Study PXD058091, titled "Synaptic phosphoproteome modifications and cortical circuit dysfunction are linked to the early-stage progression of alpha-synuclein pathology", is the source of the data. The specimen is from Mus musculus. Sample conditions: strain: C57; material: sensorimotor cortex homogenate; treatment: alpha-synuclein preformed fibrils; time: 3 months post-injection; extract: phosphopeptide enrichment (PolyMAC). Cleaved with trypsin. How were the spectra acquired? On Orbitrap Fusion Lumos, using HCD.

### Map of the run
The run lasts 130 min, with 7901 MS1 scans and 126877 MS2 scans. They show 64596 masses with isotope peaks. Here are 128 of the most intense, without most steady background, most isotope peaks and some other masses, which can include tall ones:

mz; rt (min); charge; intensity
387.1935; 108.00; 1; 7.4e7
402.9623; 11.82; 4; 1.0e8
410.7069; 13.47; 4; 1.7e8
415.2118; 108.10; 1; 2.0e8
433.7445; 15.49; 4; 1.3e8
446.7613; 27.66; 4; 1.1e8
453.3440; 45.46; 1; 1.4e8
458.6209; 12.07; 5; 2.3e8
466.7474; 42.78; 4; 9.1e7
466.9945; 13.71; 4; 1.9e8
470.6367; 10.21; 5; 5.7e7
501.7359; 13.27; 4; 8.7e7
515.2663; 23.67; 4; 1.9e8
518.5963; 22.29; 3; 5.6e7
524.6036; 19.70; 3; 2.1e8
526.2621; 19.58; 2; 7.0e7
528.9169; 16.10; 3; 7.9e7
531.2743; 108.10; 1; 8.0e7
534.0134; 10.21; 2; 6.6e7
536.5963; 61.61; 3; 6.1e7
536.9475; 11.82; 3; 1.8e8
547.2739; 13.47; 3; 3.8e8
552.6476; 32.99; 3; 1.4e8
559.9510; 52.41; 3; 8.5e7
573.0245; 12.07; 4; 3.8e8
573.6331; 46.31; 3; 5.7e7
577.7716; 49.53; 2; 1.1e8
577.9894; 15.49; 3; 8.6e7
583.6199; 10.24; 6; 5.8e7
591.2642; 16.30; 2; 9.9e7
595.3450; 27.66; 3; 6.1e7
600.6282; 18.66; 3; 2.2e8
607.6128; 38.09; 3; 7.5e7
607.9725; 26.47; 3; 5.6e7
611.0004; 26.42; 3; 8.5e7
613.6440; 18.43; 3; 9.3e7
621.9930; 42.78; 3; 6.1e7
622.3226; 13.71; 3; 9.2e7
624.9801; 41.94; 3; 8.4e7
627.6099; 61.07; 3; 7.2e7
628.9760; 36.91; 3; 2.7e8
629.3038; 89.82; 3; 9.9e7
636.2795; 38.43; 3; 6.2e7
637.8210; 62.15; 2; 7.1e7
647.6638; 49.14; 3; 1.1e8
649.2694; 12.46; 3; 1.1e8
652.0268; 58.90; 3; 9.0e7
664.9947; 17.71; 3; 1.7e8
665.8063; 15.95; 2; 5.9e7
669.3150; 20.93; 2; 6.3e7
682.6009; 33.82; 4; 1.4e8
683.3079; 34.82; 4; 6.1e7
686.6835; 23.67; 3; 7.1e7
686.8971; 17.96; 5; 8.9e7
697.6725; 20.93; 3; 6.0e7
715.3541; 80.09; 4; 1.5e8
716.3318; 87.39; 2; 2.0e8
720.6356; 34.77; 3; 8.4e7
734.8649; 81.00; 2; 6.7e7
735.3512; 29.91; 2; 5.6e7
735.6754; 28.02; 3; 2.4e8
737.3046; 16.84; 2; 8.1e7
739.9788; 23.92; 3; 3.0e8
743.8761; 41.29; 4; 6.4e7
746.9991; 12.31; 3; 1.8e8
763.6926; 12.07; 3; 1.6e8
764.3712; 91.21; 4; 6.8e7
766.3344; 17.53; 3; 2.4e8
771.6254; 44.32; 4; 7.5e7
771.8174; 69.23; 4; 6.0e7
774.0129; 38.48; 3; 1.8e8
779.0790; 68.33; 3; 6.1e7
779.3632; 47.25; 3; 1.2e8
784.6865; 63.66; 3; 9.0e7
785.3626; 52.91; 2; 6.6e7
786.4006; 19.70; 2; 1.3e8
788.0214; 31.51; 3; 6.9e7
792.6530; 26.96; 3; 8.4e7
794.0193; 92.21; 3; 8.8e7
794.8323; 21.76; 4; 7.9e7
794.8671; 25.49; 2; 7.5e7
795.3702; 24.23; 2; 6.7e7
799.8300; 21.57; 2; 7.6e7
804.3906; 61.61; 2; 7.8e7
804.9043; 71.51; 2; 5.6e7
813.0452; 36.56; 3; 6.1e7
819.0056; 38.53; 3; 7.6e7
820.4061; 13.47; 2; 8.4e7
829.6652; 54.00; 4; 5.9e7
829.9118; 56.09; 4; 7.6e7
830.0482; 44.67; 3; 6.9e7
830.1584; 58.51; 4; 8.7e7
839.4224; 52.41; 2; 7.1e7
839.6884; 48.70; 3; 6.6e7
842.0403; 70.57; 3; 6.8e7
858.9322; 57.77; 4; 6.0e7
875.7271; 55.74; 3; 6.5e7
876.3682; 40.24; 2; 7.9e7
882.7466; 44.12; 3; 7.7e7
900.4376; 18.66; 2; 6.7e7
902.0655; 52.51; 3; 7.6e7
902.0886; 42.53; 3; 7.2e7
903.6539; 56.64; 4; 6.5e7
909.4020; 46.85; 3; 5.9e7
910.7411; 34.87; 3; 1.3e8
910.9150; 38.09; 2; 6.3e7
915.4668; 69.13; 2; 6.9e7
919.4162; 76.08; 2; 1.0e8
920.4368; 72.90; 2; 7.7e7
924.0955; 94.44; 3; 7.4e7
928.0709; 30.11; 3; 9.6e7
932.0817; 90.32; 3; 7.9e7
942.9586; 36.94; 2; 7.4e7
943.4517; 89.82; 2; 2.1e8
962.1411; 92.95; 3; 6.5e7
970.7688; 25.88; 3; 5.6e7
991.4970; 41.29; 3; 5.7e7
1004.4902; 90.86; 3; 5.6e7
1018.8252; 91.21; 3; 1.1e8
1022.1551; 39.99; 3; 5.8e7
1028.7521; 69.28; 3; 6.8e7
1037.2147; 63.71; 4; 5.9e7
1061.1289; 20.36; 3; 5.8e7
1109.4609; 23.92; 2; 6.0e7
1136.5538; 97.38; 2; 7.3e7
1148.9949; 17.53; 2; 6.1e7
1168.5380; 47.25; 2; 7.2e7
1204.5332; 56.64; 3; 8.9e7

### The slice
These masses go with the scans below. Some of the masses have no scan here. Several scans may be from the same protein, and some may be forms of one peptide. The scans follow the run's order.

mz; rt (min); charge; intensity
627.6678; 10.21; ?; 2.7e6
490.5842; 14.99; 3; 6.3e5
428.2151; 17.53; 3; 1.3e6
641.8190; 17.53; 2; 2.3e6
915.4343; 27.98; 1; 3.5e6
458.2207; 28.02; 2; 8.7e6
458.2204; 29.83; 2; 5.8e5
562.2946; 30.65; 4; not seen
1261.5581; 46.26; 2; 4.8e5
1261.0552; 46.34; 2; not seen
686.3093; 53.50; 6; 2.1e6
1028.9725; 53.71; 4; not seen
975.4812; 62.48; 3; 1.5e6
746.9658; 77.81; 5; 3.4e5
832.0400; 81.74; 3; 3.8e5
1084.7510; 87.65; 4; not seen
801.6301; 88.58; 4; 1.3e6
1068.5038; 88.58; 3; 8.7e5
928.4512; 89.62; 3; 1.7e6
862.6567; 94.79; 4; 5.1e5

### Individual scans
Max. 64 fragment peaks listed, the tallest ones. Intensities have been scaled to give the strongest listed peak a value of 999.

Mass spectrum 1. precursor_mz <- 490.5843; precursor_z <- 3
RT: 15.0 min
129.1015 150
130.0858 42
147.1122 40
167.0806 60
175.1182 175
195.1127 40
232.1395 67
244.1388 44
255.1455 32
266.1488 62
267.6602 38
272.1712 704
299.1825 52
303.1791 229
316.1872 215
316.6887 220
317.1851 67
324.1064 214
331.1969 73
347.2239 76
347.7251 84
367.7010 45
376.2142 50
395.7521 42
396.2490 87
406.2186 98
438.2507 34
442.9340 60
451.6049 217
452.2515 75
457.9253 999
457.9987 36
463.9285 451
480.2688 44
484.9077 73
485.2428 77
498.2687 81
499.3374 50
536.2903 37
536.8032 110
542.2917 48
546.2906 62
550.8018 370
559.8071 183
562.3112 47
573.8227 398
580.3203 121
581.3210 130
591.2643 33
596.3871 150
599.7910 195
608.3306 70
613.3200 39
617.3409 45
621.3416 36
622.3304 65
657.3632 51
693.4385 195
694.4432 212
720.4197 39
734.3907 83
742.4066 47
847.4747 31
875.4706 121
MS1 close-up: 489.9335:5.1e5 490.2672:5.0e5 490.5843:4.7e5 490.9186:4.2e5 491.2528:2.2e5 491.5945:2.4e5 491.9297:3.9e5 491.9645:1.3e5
Peptide call: RS(ph)PLGQPRPEPR [99%]
Ion assignments: 175.1182 -> y(1), 255.1455 -> y(2)-NH3, 272.1712 -> y(2), 324.1064 -> b(2), 367.7010 -> y(6)-NH3(2+), 376.2142 -> y(6)(2+), 457.9253 -> p-H3PO4(3+), 484.9077 -> p-NH3(3+), 485.2428 -> p-NH3(3+) iso1, 498.2687 -> y(4), 550.8018 -> b(10)-H3PO4(2+), 573.8227 -> y(10)(2+), 591.2643 -> b(5), 599.7910 -> b(10)(2+), 608.3306 -> y(11)-H3PO4(2+), 621.3416 -> b(6)-H3PO4, 734.3907 -> y(6)-NH3

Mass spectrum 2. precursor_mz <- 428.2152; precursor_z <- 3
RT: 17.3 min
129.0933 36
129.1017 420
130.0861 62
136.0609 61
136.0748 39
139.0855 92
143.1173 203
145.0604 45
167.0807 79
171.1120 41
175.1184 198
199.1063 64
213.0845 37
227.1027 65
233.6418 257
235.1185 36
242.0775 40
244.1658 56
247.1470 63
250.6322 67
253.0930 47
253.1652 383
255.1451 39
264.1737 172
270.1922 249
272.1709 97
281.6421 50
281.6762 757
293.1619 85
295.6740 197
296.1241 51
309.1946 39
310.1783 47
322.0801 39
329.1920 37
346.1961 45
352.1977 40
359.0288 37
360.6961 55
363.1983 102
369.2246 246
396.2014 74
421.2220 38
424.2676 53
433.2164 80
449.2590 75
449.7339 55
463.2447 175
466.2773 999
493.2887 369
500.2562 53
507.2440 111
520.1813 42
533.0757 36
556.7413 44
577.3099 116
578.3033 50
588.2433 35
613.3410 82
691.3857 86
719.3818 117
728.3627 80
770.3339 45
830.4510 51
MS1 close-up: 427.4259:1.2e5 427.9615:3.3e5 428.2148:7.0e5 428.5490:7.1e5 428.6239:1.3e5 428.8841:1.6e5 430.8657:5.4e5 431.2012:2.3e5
Peptide call: LRPGS(ph)PEPPPR [99%]
Ion assignments: 175.1184 -> y(1), 199.1063 -> int PE-CO, 227.1027 -> int PE, 233.6418 -> y(4)(2+), 247.1470 -> b(5)-H3PO4(2+), 253.1652 -> b(2)-NH3, 255.1451 -> y(2)-NH3, 270.1922 -> b(2), 272.1709 -> y(2), 295.6740 -> b(6)-H3PO4(2+), 322.0801 -> int PGS(ph), 352.1977 -> y(3)-NH3, 369.2246 -> y(3), 424.2676 -> b(4), 466.2773 -> y(4), 493.2887 -> b(5)-H3PO4, 577.3099 -> y(5)-H2O, 719.3818 -> b(7)-H3PO4

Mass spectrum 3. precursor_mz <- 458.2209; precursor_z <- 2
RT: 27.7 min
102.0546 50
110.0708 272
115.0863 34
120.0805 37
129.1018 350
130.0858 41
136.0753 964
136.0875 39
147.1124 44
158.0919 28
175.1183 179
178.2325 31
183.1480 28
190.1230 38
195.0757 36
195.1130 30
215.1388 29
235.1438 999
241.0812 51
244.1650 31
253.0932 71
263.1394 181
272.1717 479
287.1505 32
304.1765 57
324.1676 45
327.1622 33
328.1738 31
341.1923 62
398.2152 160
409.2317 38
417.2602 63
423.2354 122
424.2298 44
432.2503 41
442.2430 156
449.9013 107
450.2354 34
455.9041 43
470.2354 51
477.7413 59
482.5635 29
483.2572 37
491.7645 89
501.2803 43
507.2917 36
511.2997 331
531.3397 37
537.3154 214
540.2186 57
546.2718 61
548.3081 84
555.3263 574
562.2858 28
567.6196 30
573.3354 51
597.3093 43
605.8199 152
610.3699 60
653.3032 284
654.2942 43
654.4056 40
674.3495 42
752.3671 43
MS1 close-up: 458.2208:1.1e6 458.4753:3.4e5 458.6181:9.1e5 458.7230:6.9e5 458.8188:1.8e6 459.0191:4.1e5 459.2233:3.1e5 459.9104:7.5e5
Peptide call: YVLTS(ph)PR [95%]
Ion assignments: 136.0753 -> imm. Y, 158.0919 -> y(1)-NH3, 175.1183 -> y(1), 215.1388 -> int LT, 235.1438 -> a(2), 263.1394 -> b(2), 272.1717 -> y(2), 341.1923 -> y(3)-H3PO4, 409.2317 -> p-H3PO4(2+), 442.2430 -> y(4)-H3PO4, 540.2186 -> y(4), 555.3263 -> y(5)-H3PO4, 653.3032 -> y(5), 752.3671 -> y(6)

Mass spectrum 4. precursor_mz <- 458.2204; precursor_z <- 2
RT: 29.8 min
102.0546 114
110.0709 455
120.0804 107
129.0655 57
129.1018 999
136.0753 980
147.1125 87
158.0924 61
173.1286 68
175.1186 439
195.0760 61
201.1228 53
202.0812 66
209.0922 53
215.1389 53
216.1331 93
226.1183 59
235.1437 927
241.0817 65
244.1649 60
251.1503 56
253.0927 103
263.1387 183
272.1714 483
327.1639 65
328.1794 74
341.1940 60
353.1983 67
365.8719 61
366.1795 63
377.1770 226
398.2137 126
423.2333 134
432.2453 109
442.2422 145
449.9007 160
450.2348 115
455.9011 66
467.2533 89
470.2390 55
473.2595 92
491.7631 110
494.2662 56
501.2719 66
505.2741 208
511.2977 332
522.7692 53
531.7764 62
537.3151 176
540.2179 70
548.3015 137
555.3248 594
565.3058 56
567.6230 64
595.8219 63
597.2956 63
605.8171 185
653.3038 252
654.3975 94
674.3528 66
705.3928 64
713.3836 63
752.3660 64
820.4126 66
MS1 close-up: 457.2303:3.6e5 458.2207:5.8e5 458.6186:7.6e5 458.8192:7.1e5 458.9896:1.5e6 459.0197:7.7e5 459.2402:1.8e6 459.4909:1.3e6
The same precursor as scan 3, but 2 min later. Shared peaks include scan 3's b(2), y(1), y(2), y(4), y(5) and y(6).
Peptide call: YVLTS(ph)PR [95%]
Ion assignments: 136.0753 -> imm. Y, 158.0924 -> y(1)-NH3, 175.1186 -> y(1), 215.1389 -> int LT, 235.1437 -> a(2), 263.1387 -> b(2), 272.1714 -> y(2), 341.1940 -> y(3)-H3PO4, 442.2422 -> y(4)-H3PO4, 540.2179 -> y(4), 555.3248 -> y(5)-H3PO4, 653.3038 -> y(5), 654.3975 -> y(6)-H3PO4, 752.3660 -> y(6)

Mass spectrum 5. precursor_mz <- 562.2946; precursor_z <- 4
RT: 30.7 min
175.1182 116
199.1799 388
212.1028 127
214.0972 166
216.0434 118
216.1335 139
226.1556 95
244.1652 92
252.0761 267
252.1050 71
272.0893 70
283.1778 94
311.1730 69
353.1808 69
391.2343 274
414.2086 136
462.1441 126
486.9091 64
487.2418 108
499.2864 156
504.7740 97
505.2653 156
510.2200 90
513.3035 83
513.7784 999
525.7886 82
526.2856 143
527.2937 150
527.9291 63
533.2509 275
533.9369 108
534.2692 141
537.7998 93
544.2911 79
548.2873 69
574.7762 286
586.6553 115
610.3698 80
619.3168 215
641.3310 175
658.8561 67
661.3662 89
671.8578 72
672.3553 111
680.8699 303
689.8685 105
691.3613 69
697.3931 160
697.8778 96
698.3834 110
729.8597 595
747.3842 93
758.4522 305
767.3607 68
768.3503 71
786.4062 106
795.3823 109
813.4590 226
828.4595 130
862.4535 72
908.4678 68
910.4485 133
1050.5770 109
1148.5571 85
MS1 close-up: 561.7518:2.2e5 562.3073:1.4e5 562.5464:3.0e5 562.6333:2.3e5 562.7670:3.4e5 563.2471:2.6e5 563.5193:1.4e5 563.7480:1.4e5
Peptide call: RQELLEKES(ph)PKPKPDPFK [90%]
Ion assignments: 391.2343 -> y(3), 414.2086 -> b(3), 504.7740 -> b(8)-H2O(2+), 505.2653 -> b(8)-NH3(2+), 513.7784 -> b(8)(2+), 527.2937 -> b(4), 537.7998 -> p-H3PO4(4+), 548.2873 -> b(9)-H3PO4(2+), 619.3168 -> b(15)(3+), 795.3823 -> y(13)-NH3(2+), 828.4595 -> y(7), 908.4678 -> y(15)-NH3(2+)

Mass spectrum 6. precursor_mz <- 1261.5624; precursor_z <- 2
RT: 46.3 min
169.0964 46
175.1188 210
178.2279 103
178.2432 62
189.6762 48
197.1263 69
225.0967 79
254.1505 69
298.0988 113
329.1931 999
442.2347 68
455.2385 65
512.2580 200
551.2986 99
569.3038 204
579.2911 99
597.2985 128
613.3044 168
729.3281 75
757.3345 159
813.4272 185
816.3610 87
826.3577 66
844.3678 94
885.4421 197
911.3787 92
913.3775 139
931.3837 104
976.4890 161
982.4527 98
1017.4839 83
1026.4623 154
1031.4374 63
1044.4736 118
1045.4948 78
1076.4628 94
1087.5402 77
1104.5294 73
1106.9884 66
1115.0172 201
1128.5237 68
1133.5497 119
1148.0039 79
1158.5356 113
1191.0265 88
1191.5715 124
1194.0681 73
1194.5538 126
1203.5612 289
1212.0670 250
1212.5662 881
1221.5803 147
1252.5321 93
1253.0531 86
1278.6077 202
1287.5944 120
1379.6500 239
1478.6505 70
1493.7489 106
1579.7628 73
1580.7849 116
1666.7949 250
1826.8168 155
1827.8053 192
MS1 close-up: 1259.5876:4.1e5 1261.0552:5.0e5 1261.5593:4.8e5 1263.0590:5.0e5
Peptide call: GTLTSHC(cam)SSLTSSQYSLTGGS(ph)PGR as its M+1 isotope [99%]
Ion assignments: 175.1188 -> y(1), 225.0967 -> int SH, 254.1505 -> b(3)-H2O, 298.0988 -> int HC(cam), 329.1931 -> y(3), 442.2347 -> b(5)-H2O, 455.2385 -> y(5)-H3PO4, 512.2580 -> y(6)-H3PO4, 569.3038 -> a(6), 579.2911 -> b(6)-H2O, 597.2985 -> b(6), 613.3044 -> y(7)-H3PO4, 757.3345 -> b(7), 813.4272 -> y(9)-H3PO4, 816.3610 -> a(8), 826.3577 -> b(8)-H2O, 844.3678 -> b(8), 913.3775 -> b(9)-H2O, 931.3837 -> b(9), 976.4890 -> y(10)-H3PO4, 982.4527 -> y(19)-H3PO4(2+), 1026.4623 -> b(10)-H2O, 1031.4374 -> y(19)(2+), 1044.4736 -> b(10), 1104.5294 -> y(11)-H3PO4, 1191.5715 -> y(12)-H3PO4, 1212.0670 -> p-H3PO4(2+), 1212.5662 -> p-H3PO4(2+) iso1, 1252.5321 -> p-NH3(2+), 1278.6077 -> y(13)-H3PO4, 1379.6500 -> y(14)-H3PO4, 1579.7628 -> y(16)-H3PO4, 1666.7949 -> y(17)-H3PO4, 1826.8168 -> y(18)-H3PO4, 1827.8053 -> y(18)-H3PO4 iso1

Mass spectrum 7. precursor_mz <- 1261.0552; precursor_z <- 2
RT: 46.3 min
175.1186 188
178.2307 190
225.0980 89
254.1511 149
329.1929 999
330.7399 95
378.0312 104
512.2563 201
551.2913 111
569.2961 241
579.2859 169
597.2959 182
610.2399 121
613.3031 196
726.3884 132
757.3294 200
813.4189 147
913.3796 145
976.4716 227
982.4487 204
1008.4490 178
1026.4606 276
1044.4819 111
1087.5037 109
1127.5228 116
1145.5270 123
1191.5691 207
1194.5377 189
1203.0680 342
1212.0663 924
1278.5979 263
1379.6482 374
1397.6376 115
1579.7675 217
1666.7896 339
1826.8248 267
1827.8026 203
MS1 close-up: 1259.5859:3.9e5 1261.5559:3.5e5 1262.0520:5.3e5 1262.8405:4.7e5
Peptide call: GTLTSHC(cam)SSLTSSQYSLTGGS(ph)PGR [99%]
Ion assignments: 175.1186 -> y(1), 225.0980 -> int SH, 254.1511 -> b(3)-H2O, 329.1929 -> y(3), 512.2563 -> y(6)-H3PO4, 579.2859 -> b(6)-H2O, 597.2959 -> b(6), 610.2399 -> y(6), 613.3031 -> y(7)-H3PO4, 726.3884 -> y(8)-H3PO4, 757.3294 -> b(7), 813.4189 -> y(9)-H3PO4, 913.3796 -> b(9)-H2O, 982.4487 -> y(19)-H3PO4(2+), 1026.4606 -> b(10)-H2O, 1044.4819 -> b(10), 1127.5228 -> b(11)-H2O, 1145.5270 -> b(11), 1191.5691 -> y(12)-H3PO4, 1212.0663 -> p-H3PO4(2+), 1278.5979 -> y(13)-H3PO4, 1379.6482 -> y(14)-H3PO4, 1579.7675 -> y(16)-H3PO4, 1666.7896 -> y(17)-H3PO4, 1826.8248 -> y(18)-H3PO4

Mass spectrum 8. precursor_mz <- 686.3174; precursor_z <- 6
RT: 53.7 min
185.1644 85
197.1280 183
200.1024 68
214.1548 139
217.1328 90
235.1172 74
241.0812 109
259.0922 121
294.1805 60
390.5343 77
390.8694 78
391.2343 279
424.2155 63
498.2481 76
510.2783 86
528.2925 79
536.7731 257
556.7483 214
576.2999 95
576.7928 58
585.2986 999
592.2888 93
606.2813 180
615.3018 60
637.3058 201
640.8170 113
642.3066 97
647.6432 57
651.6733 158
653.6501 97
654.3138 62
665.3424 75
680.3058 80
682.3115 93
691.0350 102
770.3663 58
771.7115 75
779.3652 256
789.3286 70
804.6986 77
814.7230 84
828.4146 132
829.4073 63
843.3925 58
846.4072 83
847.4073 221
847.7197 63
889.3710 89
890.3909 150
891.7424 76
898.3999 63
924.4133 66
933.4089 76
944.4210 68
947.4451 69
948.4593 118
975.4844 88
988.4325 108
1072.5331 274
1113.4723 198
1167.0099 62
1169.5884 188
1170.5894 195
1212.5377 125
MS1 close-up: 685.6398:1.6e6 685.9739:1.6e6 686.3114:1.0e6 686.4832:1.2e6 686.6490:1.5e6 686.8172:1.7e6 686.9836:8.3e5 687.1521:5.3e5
Peptide call: QIAQS(ph)KEDDDVIVNKPHVSDEEEEEPPFYHHPFK [50%]; QIAQSKEDDDVIVNKPHVS(ph)DEEEEEPPFYHHPFK [35%]
Ion assignments (top candidate): 200.1024 -> int AQ, 214.1548 -> a(2), 235.1172 -> int PH, 241.0812 -> int EE-H2O, 259.0922 -> int EE, 294.1805 -> y(2), 390.5343 -> y(9)(3+), 390.8694 -> y(9)(3+) iso1, 391.2343 -> y(3), 424.2155 -> b(4)-NH3, 510.2783 -> y(4)-H2O, 528.2925 -> y(4), 536.7731 -> y(8)(2+), 556.7483 -> b(10)-H3PO4(2+), 585.2986 -> y(9)(2+), 606.2813 -> b(11)-H3PO4(2+), 640.8170 -> y(10)-H2O(2+), 642.3066 -> int PPFYH, 682.3115 -> int PFYHH, 779.3652 -> int PPFYHH, 828.4146 -> y(6), 975.4844 -> y(7), 1072.5331 -> y(8), 1167.0099 -> y(19)-NH3(2+), 1169.5884 -> y(9), 1170.5894 -> y(9) iso1

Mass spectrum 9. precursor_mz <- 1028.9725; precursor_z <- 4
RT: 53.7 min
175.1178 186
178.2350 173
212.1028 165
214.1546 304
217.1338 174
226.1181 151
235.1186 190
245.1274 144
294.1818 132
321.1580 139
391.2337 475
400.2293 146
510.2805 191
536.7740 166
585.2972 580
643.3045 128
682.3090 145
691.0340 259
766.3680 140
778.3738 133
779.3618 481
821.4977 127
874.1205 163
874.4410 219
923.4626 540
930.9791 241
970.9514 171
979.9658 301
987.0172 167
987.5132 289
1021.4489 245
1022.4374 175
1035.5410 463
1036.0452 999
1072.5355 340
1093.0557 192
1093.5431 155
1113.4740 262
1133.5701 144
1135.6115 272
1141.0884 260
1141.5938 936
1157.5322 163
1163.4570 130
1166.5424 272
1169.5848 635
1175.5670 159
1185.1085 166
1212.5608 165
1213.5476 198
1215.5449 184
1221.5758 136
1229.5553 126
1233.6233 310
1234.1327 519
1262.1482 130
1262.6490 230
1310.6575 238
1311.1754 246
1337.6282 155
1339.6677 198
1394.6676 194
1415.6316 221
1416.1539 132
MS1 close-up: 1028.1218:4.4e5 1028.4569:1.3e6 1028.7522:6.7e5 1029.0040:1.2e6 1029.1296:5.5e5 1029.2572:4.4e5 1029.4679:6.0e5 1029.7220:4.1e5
Peptide call: QIAQSKEDDDVIVNKPHVS(ph)DEEEEEPPFYHHPFK [45%]; QIAQS(ph)KEDDDVIVNKPHVSDEEEEEPPFYHHPFK [15%]
Ion assignments (top candidate): 214.1546 -> a(2), 294.1818 -> y(2), 391.2337 -> y(3), 510.2805 -> y(4)-H2O, 536.7740 -> y(8)(2+), 585.2972 -> y(9)(2+), 682.3090 -> int PFYHH, 778.3738 -> b(14)(2+), 779.3618 -> int PPFYHH, 1072.5355 -> y(8), 1113.4740 -> b(10)-NH3, 1169.5848 -> y(9), 1229.5553 -> b(11)

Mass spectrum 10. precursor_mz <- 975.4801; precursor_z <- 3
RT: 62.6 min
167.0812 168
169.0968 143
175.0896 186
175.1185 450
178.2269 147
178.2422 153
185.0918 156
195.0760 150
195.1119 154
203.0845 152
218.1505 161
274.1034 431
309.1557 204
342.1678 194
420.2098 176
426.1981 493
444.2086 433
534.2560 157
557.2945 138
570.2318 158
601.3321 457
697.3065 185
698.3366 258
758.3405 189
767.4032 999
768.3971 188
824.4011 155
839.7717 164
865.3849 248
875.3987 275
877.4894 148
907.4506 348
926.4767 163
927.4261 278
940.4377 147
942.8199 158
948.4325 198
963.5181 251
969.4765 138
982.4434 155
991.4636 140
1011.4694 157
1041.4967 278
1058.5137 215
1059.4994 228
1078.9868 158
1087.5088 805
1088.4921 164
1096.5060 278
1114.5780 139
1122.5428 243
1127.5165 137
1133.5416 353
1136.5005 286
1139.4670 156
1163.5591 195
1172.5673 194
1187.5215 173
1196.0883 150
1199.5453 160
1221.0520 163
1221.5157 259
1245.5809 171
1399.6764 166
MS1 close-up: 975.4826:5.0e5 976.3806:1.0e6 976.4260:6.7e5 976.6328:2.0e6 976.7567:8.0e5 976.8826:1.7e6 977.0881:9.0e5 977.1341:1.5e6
Peptide call: KFEEFQTDLAAHEERVNEVSQ(deam)FAAK [25%]; KFEEFQTDLAAHEERVNEVSQFAAK as its M+1 isotope [10%]
Ion assignments (top candidate): 218.1505 -> y(2), 534.2560 -> b(4), 969.4765 -> p-H2O(3+), 1058.5137 -> y(19)(2+), 1078.9868 -> b(18)-NH3(2+), 1087.5088 -> b(18)(2+), 1122.5428 -> y(20)(2+), 1196.0883 -> y(21)(2+), 1399.6764 -> b(12)-H2O

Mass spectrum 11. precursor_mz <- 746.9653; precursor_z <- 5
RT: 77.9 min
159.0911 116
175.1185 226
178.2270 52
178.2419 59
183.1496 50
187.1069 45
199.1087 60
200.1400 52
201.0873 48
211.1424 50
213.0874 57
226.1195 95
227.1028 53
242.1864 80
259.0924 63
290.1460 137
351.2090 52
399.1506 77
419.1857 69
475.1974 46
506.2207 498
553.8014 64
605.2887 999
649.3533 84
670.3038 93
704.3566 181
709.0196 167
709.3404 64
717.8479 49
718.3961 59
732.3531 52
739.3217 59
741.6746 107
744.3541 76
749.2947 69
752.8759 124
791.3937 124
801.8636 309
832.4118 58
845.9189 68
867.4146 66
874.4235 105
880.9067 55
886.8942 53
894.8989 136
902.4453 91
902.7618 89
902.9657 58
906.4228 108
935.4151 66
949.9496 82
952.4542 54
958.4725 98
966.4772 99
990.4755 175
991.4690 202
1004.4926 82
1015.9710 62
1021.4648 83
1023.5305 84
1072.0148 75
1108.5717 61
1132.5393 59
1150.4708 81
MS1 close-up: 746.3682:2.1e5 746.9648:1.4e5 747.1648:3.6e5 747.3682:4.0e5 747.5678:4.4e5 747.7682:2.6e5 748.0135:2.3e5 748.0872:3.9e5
Peptide call: KLSDHKLNST(ph)PDADWLQLKPLAGTDDSVVSEDR [45%]; KLS(ph)DHKLNSTPDADWLQLKPLAGTDDSVVSEDR [30%]; KLSDHKLNS(ph)TPDADWLQLKPLAGTDDSVVSEDR [20%]
Ion assignments (top candidate): 159.0911 -> imm. W, 175.1185 -> y(1), 183.1496 -> int PL-CO, 187.1069 -> int SV, 211.1424 -> int PL, 213.0874 -> int PD, 242.1864 -> b(2), 290.1460 -> y(2), 399.1506 -> int PDAD, 419.1857 -> y(3), 506.2207 -> y(4), 553.8014 -> b(10)-H3PO4(2+), 605.2887 -> y(5), 704.3566 -> y(6), 744.3541 -> b(13)(2+), 752.8759 -> b(14)-H3PO4(2+), 791.3937 -> y(7), 801.8636 -> b(14)(2+), 845.9189 -> b(15)-H3PO4(2+), 894.8989 -> b(15)(2+), 902.4453 -> b(16)-H3PO4(2+), 906.4228 -> y(8), 966.4772 -> b(17)-H3PO4(2+), 1072.0148 -> b(18)(2+)

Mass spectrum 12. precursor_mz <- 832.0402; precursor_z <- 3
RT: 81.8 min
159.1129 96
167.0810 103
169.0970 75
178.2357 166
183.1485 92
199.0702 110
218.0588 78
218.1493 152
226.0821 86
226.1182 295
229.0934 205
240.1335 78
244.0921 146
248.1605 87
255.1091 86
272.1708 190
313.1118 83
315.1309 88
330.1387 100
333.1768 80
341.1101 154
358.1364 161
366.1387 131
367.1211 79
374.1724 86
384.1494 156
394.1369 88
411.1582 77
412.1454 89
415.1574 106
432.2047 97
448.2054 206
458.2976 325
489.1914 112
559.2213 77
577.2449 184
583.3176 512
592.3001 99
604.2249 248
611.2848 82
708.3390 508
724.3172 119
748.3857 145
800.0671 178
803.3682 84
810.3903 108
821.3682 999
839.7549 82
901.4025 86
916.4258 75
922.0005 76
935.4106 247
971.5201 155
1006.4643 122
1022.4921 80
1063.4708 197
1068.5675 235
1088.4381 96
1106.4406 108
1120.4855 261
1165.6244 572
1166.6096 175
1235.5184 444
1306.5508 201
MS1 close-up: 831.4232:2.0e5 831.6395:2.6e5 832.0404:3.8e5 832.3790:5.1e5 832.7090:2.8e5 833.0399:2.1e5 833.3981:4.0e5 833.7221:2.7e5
Peptide call: GC(cam)SFES(ph)PSTAPQPPGPLMDPLTK [60%]; GC(cam)S(ph)FESPSTAPQPPGPLMDPLTK [10%]; GC(cam)SFESPST(ph)APQPPGPLMDPLTK [10%]; GC(cam)SFESPS(ph)TAPQPPGPLMDPLTK [10%]
Ion assignments (top candidate): 218.0588 -> b(2), 248.1605 -> y(2), 458.2976 -> y(4), 583.3176 -> y(11)(2+), 971.5201 -> y(9), 1068.5675 -> y(10), 1165.6244 -> y(11)

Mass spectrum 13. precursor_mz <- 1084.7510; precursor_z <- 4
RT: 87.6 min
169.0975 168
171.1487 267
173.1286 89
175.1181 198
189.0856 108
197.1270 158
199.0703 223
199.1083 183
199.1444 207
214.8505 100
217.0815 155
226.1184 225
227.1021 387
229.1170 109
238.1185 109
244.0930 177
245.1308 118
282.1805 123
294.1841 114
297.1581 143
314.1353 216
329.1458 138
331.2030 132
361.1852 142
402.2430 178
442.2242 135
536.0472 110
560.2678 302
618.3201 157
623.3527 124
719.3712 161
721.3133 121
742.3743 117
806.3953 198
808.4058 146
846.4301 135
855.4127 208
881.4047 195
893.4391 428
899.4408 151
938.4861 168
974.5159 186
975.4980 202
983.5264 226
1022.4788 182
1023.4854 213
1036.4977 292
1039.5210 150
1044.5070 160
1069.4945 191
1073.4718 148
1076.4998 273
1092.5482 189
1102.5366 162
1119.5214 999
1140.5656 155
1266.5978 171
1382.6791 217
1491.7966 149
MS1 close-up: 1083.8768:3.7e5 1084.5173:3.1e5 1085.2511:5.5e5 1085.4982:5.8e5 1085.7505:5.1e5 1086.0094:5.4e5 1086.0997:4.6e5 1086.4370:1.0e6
Peptide call: VVEPSETLTIVSETPTEVHPEPS(ph)PSTMDFPESSTTDVQR [25%]; VVEPSETLTIVSET(ph)PTEVHPEPSPSTMDFPESSTTDVQR [20%]; VVEPSETLTIVS(ph)ETPTEVHPEPSPSTMDFPESSTTDVQR [15%]; VVEPSETLT(ph)IVSETPTEVHPEPSPSTMDFPESSTTDVQR [5%]
Ion assignments (top candidate): 171.1487 -> a(2), 175.1181 -> y(1), 199.1444 -> b(2), 314.1353 -> int EPS, 402.2430 -> y(3), 560.2678 -> y(10)(2+), 618.3201 -> y(5), 719.3712 -> y(6), 742.3743 -> b(7), 806.3953 -> y(7), 893.4391 -> y(8), 938.4861 -> b(9)-H2O, 1022.4788 -> y(9), 1023.4854 -> y(9) iso1, 1119.5214 -> y(10), 1266.5978 -> y(11)

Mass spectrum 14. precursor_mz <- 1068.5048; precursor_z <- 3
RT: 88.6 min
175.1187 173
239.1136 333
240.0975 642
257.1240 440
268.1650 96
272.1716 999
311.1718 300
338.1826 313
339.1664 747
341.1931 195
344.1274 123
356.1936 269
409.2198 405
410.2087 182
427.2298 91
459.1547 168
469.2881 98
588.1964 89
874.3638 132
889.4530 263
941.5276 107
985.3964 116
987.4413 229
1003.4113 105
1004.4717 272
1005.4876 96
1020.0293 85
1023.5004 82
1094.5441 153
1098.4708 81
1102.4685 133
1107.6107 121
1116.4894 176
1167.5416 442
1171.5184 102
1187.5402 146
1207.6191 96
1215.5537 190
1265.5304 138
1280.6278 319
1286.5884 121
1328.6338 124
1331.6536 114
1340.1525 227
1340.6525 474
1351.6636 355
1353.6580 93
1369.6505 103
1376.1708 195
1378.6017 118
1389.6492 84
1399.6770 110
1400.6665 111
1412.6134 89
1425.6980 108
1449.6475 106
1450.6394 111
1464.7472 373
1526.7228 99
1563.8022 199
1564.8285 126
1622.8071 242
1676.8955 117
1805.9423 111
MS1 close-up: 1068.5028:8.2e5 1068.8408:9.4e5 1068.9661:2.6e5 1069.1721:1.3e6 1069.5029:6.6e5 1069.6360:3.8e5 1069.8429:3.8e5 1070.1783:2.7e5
Peptide call: QQVAPMDDETGKELVLALYDYQEKS(ph)PR [99%]
Ion assignments: 175.1187 -> y(1), 239.1136 -> b(2)-H2O, 240.0975 -> b(2)-NH3, 257.1240 -> b(2), 268.1650 -> int VAP, 272.1716 -> y(2), 338.1826 -> b(3)-H2O, 339.1664 -> b(3)-NH3, 341.1931 -> y(3)-H3PO4, 344.1274 -> int PMD, 356.1936 -> b(3), 409.2198 -> b(4)-H2O, 410.2087 -> b(4)-NH3, 427.2298 -> b(4), 459.1547 -> int PMDD, 469.2881 -> y(4)-H3PO4, 588.1964 -> int PMDDE, 889.4530 -> y(7)-H3PO4, 987.4413 -> y(7), 1004.4717 -> y(8)-H3PO4, 1102.4685 -> y(8), 1167.5416 -> y(9)-H3PO4, 1265.5304 -> y(9), 1280.6278 -> y(10)-H3PO4, 1340.1525 -> y(23)-H3PO4(2+), 1340.6525 -> y(23)-H3PO4(2+) iso1, 1351.6636 -> y(11)-H3PO4, 1378.6017 -> y(10), 1412.6134 -> b(13)-NH3, 1449.6475 -> y(11), 1450.6394 -> y(11) iso1, 1464.7472 -> y(12)-H3PO4, 1563.8022 -> y(13)-H3PO4, 1676.8955 -> y(14)-H3PO4, 1805.9423 -> y(15)-H3PO4

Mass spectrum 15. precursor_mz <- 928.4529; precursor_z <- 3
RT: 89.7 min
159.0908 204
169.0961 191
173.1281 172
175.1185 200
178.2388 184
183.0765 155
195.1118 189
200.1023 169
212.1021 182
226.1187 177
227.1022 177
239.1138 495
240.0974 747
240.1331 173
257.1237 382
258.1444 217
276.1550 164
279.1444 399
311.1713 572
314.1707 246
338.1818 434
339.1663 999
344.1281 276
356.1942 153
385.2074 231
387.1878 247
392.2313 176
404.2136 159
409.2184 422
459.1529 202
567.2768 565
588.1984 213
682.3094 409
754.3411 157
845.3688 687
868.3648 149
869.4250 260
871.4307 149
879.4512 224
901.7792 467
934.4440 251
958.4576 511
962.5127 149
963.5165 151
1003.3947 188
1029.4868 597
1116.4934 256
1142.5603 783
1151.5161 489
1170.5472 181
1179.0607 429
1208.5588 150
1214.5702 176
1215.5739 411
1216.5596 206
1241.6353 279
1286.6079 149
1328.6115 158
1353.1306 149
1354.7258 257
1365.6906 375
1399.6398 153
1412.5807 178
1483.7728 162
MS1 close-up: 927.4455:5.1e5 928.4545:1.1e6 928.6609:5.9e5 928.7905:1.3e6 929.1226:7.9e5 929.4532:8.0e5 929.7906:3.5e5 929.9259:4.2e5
Compared with scan 14, the neutral mass is about 420.16 Da lighter. Shared peaks include scan 14's b(2) and b(3). Moved by the same mass: scan 14's y(7) to 567.2768 (y(4) here), y(8) to 682.3094 (y(5) here), y(9) to 845.3688 (y(6) here), y(10) to 958.4576 (y(7) here), y(11) to 1029.4868 (y(8) here).
Peptide call: QQVAPMDDETGKELVLALYDYQEK [99%]
Ion assignments: 169.0961 -> int AP, 239.1138 -> b(2)-H2O, 240.0974 -> b(2)-NH3, 257.1237 -> b(2), 258.1444 -> y(2)-H2O, 276.1550 -> y(2), 338.1818 -> b(3)-H2O, 339.1663 -> b(3)-NH3, 344.1281 -> int PMD, 356.1942 -> b(3), 387.1878 -> y(3)-NH3, 404.2136 -> y(3), 409.2184 -> b(4)-H2O, 459.1529 -> int PMDD, 567.2768 -> y(4), 588.1984 -> int PMDDE, 682.3094 -> y(5), 845.3688 -> y(6), 869.4250 -> b(16)-NH3(2+), 958.4576 -> y(7), 1029.4868 -> y(8), 1142.5603 -> y(9), 1170.5472 -> y(20)-NH3(2+), 1179.0607 -> y(20)(2+), 1214.5702 -> y(21)(2+), 1241.6353 -> y(10), 1354.7258 -> y(11), 1412.5807 -> b(13)-NH3, 1483.7728 -> y(12)

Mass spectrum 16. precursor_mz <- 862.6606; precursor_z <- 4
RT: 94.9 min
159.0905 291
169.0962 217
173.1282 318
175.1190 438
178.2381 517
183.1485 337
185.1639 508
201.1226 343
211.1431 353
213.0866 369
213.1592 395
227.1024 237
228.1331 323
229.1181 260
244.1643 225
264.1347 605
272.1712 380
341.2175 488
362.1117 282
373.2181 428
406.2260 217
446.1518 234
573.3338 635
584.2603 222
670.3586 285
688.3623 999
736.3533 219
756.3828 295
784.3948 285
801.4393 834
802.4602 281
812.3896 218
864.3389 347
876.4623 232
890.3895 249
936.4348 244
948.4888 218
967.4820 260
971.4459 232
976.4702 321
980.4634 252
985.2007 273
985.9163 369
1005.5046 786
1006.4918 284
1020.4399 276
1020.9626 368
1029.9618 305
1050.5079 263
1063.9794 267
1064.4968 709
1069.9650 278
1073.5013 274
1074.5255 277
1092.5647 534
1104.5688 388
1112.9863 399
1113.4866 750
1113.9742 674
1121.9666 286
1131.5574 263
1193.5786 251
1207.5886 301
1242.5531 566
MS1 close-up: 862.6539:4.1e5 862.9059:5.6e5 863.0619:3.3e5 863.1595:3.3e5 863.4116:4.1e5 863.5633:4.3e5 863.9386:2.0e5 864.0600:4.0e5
Peptide call: RGS(ph)WDSLPDTSSTDRLDSVSIGSFLDTVTPR [65%]; RGSWDS(ph)LPDTSSTDRLDSVSIGSFLDTVTPR [20%]
Ion assignments (top candidate): 159.0905 -> imm. W, 175.1190 -> y(1), 228.1331 -> y(4)-NH3(2+), 272.1712 -> y(2), 373.2181 -> y(3), 573.3338 -> y(5), 584.2603 -> b(5)-H3PO4, 670.3586 -> y(6)-H2O, 688.3623 -> y(6), 801.4393 -> y(7), 864.3389 -> b(7)-H2O, 936.4348 -> b(17)-H3PO4(2+), 1069.9650 -> b(19)-NH3(2+), 1092.5647 -> y(10), 1112.9863 -> b(20)-H2O(2+), 1113.4866 -> b(20)-H2O(2+) iso1, 1121.9666 -> b(20)(2+)

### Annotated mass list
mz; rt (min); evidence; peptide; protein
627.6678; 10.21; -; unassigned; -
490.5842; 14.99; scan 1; RS(ph)PLGQPRPEPR; Ddn
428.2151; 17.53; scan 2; LRPGS(ph)PEPPPR; Ddn
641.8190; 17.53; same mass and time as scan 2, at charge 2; LRPGS(ph)PEPPPR; Ddn
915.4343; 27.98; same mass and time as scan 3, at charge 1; YVLTS(ph)PR; Ccdc177
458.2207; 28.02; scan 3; YVLTS(ph)PR; Ccdc177
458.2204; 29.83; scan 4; YVLTS(ph)PR; Ccdc177
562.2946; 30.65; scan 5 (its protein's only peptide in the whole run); RQELLEKES(ph)PKPKPDPFK; Akap8 (rests on one peptide)
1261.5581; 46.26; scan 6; GTLTSHC(cam)SSLTSSQYSLTGGS(ph)PGR as its M+1 isotope; Lurap1
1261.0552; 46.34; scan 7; GTLTSHC(cam)SSLTSSQYSLTGGS(ph)PGR; Lurap1
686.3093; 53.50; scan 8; QIAQS(ph)KEDDDVIVNKPHVSDEEEEEPPFYHHPFK (site uncertain); Son
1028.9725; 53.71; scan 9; QIAQSKEDDDVIVNKPHVS(ph)DEEEEEPPFYHHPFK (only a guess); Son, if the peptide is right
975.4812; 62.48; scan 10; KFEEFQTDLAAHEERVNEVSQ(deam)FAAK (only a guess); Sptan1, if the peptide is right
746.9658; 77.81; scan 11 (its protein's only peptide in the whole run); KLSDHKLNST(ph)PDADWLQLKPLAGTDDSVVSEDR (site uncertain); Slc39a10 (rests on one peptide)
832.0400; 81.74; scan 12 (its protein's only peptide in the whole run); GC(cam)SFES(ph)PSTAPQPPGPLMDPLTK (site uncertain); Garnl3 (rests on one peptide)
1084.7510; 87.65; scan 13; VVEPSETLTIVSETPTEVHPEPS(ph)PSTMDFPESSTTDVQR (only a guess); Son, if the peptide is right
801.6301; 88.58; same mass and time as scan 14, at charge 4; QQVAPMDDETGKELVLALYDYQEKS(ph)PR; Sptan1
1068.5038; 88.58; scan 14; QQVAPMDDETGKELVLALYDYQEKS(ph)PR; Sptan1
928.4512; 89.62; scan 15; QQVAPMDDETGKELVLALYDYQEK; Sptan1
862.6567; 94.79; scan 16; RGS(ph)WDSLPDTSSTDRLDSVSIGSFLDTVTPR (site uncertain); Lurap1

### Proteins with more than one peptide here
- Scans 1 and 2: 2 peptides of Dendrin (Ddn, Q80TS7). These scans cover residues 73-83 and 137-148 of its 710 residues.
- Scans 6, 7 and 16: 2 peptides of Leucine rich adaptor protein 1 (Lurap1, Q9D6I9). These scans cover residues 98-121 and 124-154 of its 239 residues.
- Scans 14 and 15: 2 peptides of Spectrin alpha chain, non-erythrocytic 1 (Sptan1, P16546). These scans cover residues 958-984 of its 2472 residues. Scan 10 may belong here too.